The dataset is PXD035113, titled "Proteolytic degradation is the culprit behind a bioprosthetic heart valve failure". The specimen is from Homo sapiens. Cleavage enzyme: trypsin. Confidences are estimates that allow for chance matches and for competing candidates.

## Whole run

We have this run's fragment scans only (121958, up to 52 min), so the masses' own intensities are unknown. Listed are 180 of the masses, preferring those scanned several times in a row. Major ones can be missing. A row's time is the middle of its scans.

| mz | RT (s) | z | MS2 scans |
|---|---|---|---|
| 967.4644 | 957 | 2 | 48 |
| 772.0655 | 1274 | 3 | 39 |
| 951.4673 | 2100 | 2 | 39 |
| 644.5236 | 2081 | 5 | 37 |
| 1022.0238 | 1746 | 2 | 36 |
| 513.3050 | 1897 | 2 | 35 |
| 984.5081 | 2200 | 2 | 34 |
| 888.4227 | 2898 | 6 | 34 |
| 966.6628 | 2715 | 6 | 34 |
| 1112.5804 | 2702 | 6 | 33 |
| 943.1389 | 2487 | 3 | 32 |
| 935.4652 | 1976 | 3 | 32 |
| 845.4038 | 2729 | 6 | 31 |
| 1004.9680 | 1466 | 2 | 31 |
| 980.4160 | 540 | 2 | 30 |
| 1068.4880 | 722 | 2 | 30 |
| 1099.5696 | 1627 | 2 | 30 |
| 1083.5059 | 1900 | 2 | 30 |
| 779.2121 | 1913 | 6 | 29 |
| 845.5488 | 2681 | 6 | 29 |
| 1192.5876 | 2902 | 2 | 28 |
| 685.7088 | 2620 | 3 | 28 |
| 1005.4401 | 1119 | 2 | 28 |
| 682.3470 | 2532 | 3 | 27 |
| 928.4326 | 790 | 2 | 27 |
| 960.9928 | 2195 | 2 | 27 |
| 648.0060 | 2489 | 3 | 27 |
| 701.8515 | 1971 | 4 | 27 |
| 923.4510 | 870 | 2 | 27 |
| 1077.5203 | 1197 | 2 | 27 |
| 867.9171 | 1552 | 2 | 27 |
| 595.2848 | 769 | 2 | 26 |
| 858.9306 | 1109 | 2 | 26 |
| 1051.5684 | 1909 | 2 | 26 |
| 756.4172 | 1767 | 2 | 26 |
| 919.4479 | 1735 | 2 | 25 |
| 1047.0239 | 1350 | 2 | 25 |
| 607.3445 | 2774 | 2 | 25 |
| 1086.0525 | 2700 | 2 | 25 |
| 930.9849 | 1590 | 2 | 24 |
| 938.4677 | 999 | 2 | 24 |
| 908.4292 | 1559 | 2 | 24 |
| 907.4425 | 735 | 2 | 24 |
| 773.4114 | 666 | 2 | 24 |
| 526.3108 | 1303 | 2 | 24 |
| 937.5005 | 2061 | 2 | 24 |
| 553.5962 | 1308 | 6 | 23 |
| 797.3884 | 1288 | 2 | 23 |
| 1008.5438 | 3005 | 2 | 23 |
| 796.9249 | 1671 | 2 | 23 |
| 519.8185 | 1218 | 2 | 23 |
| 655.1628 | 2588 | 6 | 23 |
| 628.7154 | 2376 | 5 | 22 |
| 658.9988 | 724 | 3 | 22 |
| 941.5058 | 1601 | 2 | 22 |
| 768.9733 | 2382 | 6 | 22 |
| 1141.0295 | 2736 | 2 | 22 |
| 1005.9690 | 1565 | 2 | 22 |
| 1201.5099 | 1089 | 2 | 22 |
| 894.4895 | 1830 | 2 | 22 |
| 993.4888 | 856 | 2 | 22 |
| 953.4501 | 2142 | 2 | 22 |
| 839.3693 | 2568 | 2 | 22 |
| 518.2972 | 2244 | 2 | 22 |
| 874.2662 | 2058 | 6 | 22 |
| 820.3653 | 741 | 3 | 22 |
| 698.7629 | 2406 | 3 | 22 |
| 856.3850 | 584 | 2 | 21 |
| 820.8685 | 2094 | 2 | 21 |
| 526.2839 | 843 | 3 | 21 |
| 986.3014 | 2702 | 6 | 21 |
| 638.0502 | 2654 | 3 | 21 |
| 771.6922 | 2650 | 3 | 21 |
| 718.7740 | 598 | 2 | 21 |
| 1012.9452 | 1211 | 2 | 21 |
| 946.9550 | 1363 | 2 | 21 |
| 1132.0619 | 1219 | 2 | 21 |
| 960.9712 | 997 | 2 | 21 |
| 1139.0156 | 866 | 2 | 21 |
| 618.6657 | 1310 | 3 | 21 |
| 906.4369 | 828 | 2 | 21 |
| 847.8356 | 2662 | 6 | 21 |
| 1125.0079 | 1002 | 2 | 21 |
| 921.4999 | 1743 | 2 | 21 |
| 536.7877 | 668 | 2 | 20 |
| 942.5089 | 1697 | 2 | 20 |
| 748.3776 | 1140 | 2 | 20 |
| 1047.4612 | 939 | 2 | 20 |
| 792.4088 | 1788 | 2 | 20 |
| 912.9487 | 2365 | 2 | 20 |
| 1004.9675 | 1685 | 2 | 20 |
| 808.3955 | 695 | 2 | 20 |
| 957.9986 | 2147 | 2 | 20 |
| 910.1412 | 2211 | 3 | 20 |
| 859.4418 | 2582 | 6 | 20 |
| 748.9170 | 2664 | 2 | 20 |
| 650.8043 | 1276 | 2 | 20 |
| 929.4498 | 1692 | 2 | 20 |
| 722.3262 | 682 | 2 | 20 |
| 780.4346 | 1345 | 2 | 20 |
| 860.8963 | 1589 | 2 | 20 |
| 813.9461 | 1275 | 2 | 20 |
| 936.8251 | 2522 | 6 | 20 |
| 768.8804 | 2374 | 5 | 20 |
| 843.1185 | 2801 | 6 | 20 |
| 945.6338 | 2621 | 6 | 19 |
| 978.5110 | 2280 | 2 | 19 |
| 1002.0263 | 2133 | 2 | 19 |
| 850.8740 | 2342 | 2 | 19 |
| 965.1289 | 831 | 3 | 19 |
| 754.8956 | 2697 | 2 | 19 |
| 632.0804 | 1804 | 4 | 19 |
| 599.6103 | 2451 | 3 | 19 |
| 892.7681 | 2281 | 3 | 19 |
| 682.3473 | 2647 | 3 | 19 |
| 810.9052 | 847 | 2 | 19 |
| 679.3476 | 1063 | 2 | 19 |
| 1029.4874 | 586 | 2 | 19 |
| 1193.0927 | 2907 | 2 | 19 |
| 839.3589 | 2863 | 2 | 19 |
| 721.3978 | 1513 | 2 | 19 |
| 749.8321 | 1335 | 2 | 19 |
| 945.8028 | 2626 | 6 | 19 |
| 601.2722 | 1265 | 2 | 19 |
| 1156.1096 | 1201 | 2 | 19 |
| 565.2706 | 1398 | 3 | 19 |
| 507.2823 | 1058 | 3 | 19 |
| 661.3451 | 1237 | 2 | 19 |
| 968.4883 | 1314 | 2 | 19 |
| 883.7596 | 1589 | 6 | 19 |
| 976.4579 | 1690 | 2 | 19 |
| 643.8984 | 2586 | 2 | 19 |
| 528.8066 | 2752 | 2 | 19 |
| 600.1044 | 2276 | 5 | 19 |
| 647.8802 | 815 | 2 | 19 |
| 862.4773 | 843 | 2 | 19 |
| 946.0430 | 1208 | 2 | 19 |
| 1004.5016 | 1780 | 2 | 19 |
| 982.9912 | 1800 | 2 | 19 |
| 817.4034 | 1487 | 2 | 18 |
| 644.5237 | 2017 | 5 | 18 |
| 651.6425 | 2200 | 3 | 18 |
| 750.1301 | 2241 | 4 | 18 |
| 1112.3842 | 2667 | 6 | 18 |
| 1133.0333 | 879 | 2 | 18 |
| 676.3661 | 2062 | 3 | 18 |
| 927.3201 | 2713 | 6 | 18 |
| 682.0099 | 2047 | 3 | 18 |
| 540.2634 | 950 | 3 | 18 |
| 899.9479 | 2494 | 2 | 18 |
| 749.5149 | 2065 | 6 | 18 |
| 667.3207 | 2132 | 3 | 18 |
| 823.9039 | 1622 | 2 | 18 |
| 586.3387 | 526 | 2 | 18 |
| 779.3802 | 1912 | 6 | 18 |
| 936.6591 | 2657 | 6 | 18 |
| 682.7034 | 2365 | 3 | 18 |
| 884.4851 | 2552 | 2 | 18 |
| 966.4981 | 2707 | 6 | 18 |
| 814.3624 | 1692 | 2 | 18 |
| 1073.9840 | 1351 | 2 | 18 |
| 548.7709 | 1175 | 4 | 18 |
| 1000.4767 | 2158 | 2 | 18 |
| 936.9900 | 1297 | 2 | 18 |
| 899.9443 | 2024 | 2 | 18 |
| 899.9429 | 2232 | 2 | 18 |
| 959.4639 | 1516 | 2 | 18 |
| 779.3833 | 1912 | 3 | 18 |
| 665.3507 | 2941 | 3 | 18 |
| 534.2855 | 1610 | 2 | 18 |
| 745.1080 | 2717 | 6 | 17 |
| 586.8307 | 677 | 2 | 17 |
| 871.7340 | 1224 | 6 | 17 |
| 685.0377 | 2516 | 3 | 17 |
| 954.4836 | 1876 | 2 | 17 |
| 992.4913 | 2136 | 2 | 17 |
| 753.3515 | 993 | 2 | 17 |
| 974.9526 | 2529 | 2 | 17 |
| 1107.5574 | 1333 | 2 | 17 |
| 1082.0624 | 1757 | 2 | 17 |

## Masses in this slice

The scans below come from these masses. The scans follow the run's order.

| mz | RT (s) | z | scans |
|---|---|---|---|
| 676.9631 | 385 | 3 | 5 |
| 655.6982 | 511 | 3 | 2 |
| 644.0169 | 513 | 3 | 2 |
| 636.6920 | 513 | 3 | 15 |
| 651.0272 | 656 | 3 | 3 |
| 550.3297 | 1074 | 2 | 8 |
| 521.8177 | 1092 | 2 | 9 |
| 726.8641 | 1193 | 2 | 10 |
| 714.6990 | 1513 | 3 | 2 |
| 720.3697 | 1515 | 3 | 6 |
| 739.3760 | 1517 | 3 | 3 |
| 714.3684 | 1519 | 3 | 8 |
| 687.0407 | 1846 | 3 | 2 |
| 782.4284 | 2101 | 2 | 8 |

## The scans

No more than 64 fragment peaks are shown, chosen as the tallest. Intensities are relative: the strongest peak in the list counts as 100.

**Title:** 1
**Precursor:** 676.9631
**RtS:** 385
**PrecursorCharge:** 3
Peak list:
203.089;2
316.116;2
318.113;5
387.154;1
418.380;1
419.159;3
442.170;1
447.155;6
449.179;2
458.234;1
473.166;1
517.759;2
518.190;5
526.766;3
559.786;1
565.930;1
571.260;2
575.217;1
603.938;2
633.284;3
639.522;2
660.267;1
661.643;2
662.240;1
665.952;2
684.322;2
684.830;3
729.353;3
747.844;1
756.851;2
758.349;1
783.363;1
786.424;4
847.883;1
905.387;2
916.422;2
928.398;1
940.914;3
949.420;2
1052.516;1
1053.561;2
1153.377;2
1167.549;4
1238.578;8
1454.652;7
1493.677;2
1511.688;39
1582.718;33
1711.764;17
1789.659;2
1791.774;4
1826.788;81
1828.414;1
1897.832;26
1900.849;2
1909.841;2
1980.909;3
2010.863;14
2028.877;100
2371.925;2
Marked peaks: y7 at 786.424; y8^2 +E at 458.234; y9 +H at 1052.516; y9^2 at 526.766; y10 +D at 1167.549; y11 +A at 1238.578; y12^2 +E at 684.322; y13 +S at 1454.652; y14 +G at 1511.688; y15 +A at 1582.718; y16 +E at 1711.764; y16^3 at 571.260; y17 +D at 1826.788; y18 +A at 1897.832; y18^2 at 949.420; y18^3 at 633.284; b3 +MAD at 318.113; b4 +E at 447.155; b5 +A at 518.190; b6 +G at 575.217; b7 +S at 662.240; y9-18^2 at 517.759; y14-18 at 1493.677; y14-17^2 at 747.844; y15-17^2 at 783.363; y16-17^2 at 847.883; y17-17^2 at 905.387; y18-17^2 at 940.914; a4 at 419.159; parent at 2028.877; internal-ADE at 316.116; internal-ADEA at 387.154; y12^2 isotope at 684.830
Putative peptide: MADEAGSEADHEGTHSTKR [0.99]

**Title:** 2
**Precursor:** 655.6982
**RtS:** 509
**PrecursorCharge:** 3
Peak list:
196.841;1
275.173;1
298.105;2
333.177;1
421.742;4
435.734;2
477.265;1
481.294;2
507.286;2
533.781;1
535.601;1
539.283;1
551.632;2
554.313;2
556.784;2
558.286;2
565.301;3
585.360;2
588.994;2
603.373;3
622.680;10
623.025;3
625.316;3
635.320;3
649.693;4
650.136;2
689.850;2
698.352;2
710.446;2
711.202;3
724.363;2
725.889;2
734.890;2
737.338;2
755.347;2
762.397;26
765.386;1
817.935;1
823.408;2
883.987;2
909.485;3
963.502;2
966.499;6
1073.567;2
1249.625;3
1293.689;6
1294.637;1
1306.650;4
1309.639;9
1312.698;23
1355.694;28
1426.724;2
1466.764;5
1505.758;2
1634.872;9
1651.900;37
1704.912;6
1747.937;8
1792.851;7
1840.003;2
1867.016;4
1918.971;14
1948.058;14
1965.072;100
Marked peaks: y3 +DAK at 333.177; y5 +PQ at 558.286; y7^2 +KR at 421.742; y9^2 +TE[+57.0215] at 565.301; y11 +PE at 1355.694; y12 +A at 1426.724; y13^2 +P at 762.397; y14 +K at 1651.900; y15^3 +I at 588.994; b15 at 1747.937; y9-17^2 at 556.784; y13-18 at 1505.758; y14-17 at 1634.872; y14-17^2 at 817.935; parent-18^3 at 649.693; parent at 1965.072
Putative peptide: VTIKPAPETE[+57.0215]KRPQDAK [0.45]; alternatively VTIKPAPETEK[+57.0215]RPQDAK [0.25]
The peaks do not settle the modification site.

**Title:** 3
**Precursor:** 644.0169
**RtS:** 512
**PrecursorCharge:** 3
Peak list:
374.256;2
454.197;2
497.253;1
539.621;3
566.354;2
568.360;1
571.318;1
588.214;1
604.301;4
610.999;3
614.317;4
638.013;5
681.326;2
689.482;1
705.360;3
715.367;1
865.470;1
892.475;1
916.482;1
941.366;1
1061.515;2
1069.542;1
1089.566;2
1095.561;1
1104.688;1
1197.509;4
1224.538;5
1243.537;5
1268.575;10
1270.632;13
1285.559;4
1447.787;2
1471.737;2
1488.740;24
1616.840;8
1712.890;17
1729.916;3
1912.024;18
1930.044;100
Marked peaks: y8^2 at 497.253; y13 at 1488.740; y14 +K at 1616.840; y15 +I at 1729.916; y15^2 at 865.470; b15 at 1712.890; b16^2 +A at 892.475; y13-17 at 1471.737; parent-18^3 at 638.013; parent at 1930.044
Putative peptide: VTIKPAPETEKRPQDAK with a sodium ion in place of a proton (+21.982 Da); the site is not settled [0.40]

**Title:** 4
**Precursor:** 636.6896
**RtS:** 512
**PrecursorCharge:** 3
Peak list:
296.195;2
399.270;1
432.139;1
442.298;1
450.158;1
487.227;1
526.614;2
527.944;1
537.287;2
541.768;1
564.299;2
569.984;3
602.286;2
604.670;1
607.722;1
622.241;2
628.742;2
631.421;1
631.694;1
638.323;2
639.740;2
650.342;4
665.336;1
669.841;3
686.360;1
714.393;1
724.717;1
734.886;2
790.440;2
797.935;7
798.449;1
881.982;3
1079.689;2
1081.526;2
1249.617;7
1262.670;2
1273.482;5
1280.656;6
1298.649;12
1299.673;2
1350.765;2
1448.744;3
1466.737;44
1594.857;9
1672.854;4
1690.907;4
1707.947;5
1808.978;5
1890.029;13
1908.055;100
Marked peaks: y6 at 714.393; y11 at 1298.649; y13 +PA at 1466.737; y14 +K at 1594.857; y14^2 at 797.935; y15 +I at 1707.947; y15^3 at 569.984; y16 +T at 1808.978; b4 at 442.298; b12 at 1350.765; b15 +PQD at 1690.907; y11-18 at 1280.656; y13-18 at 1448.744; b3-18 at 296.195; parent at 1908.055
Putative peptide: VTIKPAPETEKRPQDAK [0.99]

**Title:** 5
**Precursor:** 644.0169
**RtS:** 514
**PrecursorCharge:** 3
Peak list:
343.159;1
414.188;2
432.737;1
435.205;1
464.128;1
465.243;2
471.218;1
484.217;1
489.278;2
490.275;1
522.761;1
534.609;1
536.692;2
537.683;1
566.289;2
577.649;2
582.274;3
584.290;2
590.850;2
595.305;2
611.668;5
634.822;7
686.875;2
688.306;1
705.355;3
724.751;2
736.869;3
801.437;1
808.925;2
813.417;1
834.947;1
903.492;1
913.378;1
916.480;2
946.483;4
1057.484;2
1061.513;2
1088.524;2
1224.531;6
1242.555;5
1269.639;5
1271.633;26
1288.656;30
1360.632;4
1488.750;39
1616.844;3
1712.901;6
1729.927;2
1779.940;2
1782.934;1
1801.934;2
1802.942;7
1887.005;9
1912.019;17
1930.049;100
Marked peaks: y13 at 1488.750; y14 +K at 1616.844; y14^2 at 808.925; y15 +I at 1729.927; b15 at 1712.901; parent at 1930.049
Putative peptide: VTIKPAPETEKRPQDAK, carrying a sodium ion in place of a proton (+21.982 Da) at an undetermined site [0.40]

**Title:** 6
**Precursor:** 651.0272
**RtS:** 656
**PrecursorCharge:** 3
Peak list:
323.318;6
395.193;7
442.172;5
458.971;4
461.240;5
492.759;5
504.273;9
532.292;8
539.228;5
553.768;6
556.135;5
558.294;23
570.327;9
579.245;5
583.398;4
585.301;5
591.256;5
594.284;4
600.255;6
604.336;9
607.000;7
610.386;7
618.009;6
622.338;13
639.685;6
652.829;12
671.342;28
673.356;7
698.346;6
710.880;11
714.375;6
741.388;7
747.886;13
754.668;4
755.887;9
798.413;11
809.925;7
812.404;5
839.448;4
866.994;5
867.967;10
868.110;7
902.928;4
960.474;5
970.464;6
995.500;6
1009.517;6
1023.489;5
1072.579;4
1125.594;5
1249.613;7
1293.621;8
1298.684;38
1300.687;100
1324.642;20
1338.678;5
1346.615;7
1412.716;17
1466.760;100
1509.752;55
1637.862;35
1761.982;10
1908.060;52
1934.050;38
Marked peaks: no ion series assigned
Putative peptide: no confident match

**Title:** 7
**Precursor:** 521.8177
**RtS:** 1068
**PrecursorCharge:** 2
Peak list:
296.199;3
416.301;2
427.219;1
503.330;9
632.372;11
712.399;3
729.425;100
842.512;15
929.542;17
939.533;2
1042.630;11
Marked peaks: y3 +LKR at 416.301; y4 +S at 503.330; y5 +E at 632.372; y6 +P at 729.425; y7 +L at 842.512; y8 +S at 929.542; y6-17 at 712.399; b3-18 at 296.199; parent at 1042.630; internal-SLPE at 427.219
Putative peptide: ISLPESLKR [0.99]

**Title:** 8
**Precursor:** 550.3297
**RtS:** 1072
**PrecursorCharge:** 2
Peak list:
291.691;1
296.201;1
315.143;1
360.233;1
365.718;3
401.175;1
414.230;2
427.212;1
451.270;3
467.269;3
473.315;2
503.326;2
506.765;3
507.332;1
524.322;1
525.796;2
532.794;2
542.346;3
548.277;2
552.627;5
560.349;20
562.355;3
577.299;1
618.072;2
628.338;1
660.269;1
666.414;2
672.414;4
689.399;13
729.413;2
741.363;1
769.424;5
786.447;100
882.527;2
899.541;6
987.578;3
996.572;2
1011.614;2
Against scan 7, the neutral mass is about 57.02 Da heavier. Moved by the same mass: that scan's y3 to 473.315, y4 to 560.349, y5 to 689.399, y6 to 786.447, y7 to 899.541.
Marked peaks: y2 +K[+57.0215]R at 360.233; y3 +L at 473.315; y4 +S at 560.349; y5 +E at 689.399; y6 +P at 786.447; y7 +L at 899.541; y4-18 at 542.346; y6-17 at 769.424; b3-18 at 296.201
Putative peptide: ISLPESLK[+57.0215]R [0.75]

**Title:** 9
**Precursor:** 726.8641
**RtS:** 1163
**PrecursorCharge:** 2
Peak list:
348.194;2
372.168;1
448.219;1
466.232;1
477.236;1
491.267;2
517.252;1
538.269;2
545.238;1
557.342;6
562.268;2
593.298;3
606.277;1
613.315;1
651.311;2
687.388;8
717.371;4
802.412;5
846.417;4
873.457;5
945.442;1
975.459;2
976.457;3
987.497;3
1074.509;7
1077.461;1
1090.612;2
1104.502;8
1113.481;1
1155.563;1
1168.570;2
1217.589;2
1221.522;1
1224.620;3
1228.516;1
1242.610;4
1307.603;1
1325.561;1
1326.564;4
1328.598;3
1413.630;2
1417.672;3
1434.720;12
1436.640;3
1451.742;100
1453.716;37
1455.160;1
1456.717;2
Marked peaks: y4 at 491.267; y6 +PV at 687.388; y7 +D at 802.412; y8 +A at 873.457; y9 +N at 987.497; y11^2 +PT at 593.298; y12 +G at 1242.610; b5 at 466.232; b7 +NA at 651.311; y11-17 at 1168.570; y12-18 at 1224.620; b5-18 at 448.219; b6-18 at 562.268; b10-17 at 945.442
Putative peptide: [-18.0106]-EVGPTNADPVC[+57.0215]LAK [0.70]

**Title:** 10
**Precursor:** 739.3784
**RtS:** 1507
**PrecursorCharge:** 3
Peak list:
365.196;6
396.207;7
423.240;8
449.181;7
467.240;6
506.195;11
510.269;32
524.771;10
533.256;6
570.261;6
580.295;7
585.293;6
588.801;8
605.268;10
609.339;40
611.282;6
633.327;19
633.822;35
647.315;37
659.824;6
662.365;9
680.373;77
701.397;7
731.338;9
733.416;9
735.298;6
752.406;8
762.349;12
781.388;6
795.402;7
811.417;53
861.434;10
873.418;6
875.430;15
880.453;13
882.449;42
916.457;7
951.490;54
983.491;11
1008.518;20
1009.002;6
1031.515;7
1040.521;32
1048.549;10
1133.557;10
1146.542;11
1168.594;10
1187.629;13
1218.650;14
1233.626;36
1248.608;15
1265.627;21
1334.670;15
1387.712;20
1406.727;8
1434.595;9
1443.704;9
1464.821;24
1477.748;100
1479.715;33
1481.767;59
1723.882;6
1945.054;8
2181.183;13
Marked peaks: y3 +TFR at 423.240; y4 +S at 510.269; y5 +V at 609.339; y6 +A at 680.373; y7 +M at 811.417; y8 +A at 882.449; y9 +T at 983.491; y10 +G at 1040.521; y11 +Q at 1168.594; y12 +P at 1265.627; y12^2 at 633.327; y19^2 at 1008.518; b7 at 781.388; b8 +V at 880.453; b9 +A at 951.490; b10 +P at 1048.549; b10^2 at 524.771; b11^2 +Q at 588.801; b12 +G at 1233.626; b13 +T at 1334.670; y6-18 at 662.365; y12-17 at 1248.608; y13-18^2 at 659.824; b9-18^2 at 467.240; b11-17^2 at 580.295; b14-18 at 1387.712; b16-18^2 at 795.402; internal-H[+57.0215]VA at 365.196
Putative peptide: AEATTLH[+57.0215]VAPQGTAMAVSTFR [0.65]

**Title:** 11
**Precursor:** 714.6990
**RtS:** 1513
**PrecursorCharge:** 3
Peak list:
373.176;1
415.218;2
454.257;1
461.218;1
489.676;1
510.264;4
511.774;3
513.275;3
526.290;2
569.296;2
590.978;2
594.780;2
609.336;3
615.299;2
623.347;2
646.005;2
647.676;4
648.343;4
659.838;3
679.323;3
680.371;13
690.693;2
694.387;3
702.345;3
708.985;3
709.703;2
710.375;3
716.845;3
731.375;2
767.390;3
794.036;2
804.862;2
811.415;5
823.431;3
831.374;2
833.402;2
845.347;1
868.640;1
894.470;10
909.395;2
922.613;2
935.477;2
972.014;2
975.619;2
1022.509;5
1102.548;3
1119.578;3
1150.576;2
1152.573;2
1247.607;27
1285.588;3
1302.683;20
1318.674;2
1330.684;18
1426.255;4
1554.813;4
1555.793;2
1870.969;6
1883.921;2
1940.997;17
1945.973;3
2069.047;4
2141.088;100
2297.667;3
Marked peaks: y4 at 510.264; y5 +V at 609.336; y6 +A at 680.371; y7 +M at 811.415; y15 at 1555.793; y18 +TTL at 1870.969; b4 at 373.176; b8 at 823.431; b9 +A at 894.470; b11 +PQ[-17.0265] at 1102.548; y10-18 at 1022.509; b6-18 at 569.296
Putative peptide: AEATTLHVAPQ[-17.0265]GTAMAVSTFR [0.35]

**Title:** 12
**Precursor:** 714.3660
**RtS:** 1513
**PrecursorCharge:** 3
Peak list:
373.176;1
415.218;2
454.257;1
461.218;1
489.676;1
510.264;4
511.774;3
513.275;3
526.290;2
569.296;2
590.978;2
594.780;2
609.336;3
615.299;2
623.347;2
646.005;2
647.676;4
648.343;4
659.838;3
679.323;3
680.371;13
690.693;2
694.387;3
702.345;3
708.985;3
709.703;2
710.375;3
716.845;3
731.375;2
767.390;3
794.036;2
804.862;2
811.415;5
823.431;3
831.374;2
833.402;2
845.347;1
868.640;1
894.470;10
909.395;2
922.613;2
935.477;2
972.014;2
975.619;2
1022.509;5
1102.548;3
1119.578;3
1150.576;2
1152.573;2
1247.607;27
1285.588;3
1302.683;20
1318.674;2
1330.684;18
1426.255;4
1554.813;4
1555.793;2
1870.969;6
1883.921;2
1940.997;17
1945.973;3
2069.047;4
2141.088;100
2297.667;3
Marked peaks: y4 at 510.264; y5 +V at 609.336; y6 +A at 680.371; y7 +M at 811.415; y10 +GT[-18.0106]A at 1022.509; y11 +Q at 1150.576; y12 +P at 1247.607; y13 +A at 1318.674; y13^2 at 659.838; y15 +HV at 1554.813; y18^2 +TTL at 935.477; y19 +A at 1940.997; y19^3 at 647.676; b4 at 373.176; b8 at 823.431; b9 +A at 894.470; b11 +PQ at 1119.578; b14 +GT[-18.0106]A at 1330.684; b15^2 +M at 731.375; y12-18^2 at 615.299; b6-18 at 569.296; b11-17 at 1102.548; a14 at 1302.683; parent at 2141.088
Putative peptide: AEATTLHVAPQGT[-18.0106]AMAVSTFR [0.85]

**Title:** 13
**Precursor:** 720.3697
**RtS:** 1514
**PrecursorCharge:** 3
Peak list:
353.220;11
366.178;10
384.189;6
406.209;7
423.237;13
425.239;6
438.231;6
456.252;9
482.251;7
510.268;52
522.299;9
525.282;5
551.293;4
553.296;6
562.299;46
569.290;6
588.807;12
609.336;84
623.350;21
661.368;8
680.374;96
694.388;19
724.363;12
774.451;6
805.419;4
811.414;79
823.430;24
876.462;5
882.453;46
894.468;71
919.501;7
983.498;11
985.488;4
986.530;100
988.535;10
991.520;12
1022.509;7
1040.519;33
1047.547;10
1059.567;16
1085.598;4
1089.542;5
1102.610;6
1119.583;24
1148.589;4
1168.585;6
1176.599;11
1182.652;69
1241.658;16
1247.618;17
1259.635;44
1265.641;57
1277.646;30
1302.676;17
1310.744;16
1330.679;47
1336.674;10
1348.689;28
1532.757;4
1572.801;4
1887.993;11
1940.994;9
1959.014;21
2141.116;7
Relative to scan 12, this peptide measures about 18.01 Da heavier. Recurring here: that scan's b8, b9, b11, y4, y5, y6 and y7. Moved by the same mass: that scan's b14 to 1348.689, y10 to 1040.519, y11 to 1168.585, y12 to 1265.641, y13 to 1336.674.
Marked peaks: y3 +TFR at 423.237; y4 +S at 510.268; y5 +V at 609.336; y6 +A at 680.374; y7 +M at 811.414; y7^2 at 406.209; y8 +A at 882.453; y9 +T at 983.498; y10 +G at 1040.519; y11 +Q at 1168.585; y12 +P at 1265.641; y13 +A at 1336.674; y15 +HV at 1572.801; y18 +TTL at 1887.993; y19 +A at 1959.014; b7 at 724.363; b8 +V at 823.430; b9 +A at 894.468; b10 +P at 991.520; b11 +Q at 1119.583; b12 +G at 1176.599; b12^2 at 588.807; b13 +T at 1277.646; b14 +A at 1348.689; y10-18 at 1022.509; y12-18 at 1247.618; y19-18 at 1940.994; b6-18 at 569.290; b8-18 at 805.419; b9-18 at 876.462; b11-18^2 at 551.293; b13-18 at 1259.635; b14-18 at 1330.679; b16-18 at 1532.757; internal-PQGT at 384.189
Putative peptide: AEATTLHVAPQGTAMAVSTFR [0.99]

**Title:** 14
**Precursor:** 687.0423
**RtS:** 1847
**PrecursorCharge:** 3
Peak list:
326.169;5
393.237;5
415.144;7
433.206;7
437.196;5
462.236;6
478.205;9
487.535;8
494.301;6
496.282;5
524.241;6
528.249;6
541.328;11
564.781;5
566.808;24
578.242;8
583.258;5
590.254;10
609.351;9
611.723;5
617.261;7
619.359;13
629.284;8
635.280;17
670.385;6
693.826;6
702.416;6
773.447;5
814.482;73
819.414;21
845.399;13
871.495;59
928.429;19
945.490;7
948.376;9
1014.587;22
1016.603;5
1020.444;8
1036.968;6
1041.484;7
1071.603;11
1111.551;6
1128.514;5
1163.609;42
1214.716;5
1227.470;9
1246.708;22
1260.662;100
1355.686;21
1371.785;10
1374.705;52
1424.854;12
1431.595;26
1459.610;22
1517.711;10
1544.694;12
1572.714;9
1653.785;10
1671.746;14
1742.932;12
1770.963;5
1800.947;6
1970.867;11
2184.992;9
Marked peaks: y7 at 814.482; y9 +TV at 1014.587; y11 +TV at 1214.716; y13 +PI at 1424.854; b3 +[+57.0215]-LFD at 433.206; b7 at 845.399; b5-18 at 617.261; b8-18 at 928.429
Putative peptide: [+57.0215]-LFDSDPITVTVPVEVSRK [0.35]

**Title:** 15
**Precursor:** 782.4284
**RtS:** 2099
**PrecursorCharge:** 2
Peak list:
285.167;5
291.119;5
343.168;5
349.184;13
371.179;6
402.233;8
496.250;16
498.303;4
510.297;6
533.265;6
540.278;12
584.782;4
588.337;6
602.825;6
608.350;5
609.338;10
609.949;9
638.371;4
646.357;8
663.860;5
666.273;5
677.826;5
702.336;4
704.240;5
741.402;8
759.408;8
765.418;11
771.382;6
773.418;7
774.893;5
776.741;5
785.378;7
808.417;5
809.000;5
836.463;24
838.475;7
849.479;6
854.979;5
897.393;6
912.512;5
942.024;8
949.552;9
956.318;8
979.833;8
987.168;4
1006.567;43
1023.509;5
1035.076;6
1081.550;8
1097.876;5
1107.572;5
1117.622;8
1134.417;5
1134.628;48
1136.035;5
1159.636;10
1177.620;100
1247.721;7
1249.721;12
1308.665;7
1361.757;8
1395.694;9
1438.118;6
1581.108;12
Marked peaks: y3 +SSR at 349.184; y4 +F at 496.250; y5 +L at 609.338; y7 +NL at 836.463; y8 +I at 949.552; y9 +G at 1006.567; y10 +Q at 1134.628; y11 +I at 1247.721; y12 +N at 1361.757; b5-18 at 540.278; parent-18^2 at 773.418
Putative peptide: TTNIQGINLLFSSR [0.99]
Probable co-eluting peptide: AVSMPSFSILGSDVR, charge 2, m/z 783.40; its peaks: y5 at 533.265; y6 at 646.357; y11 at 1177.620; y12 at 1308.665; y13 at 1395.694

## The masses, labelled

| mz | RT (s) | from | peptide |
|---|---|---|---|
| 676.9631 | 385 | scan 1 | MADEAGSEADHEGTHSTKR |
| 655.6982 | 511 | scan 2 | VTIKPAPETE[+57.0215]KRPQDAK (only a guess) |
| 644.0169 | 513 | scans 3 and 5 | VTIKPAPETEKRPQDAK + a sodium ion in place of a proton (+21.982 Da) (site open) (only a guess) |
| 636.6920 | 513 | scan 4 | VTIKPAPETEKRPQDAK |
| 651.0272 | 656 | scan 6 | unknown |
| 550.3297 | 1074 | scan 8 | ISLPESLK[+57.0215]R (uncertain) |
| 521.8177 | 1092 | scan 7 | ISLPESLKR |
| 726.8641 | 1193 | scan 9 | [-18.0106]-EVGPTNADPVC[+57.0215]LAK (uncertain) |
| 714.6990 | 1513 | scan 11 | AEATTLHVAPQ[-17.0265]GTAMAVSTFR (only a guess) |
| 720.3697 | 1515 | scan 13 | AEATTLHVAPQGTAMAVSTFR |
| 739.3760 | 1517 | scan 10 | AEATTLH[+57.0215]VAPQGTAMAVSTFR (uncertain) |
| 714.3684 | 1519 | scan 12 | AEATTLHVAPQGT[-18.0106]AMAVSTFR |
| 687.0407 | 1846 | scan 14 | [+57.0215]-LFDSDPITVTVPVEVSRK (only a guess) |
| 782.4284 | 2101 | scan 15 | TTNIQGINLLFSSR |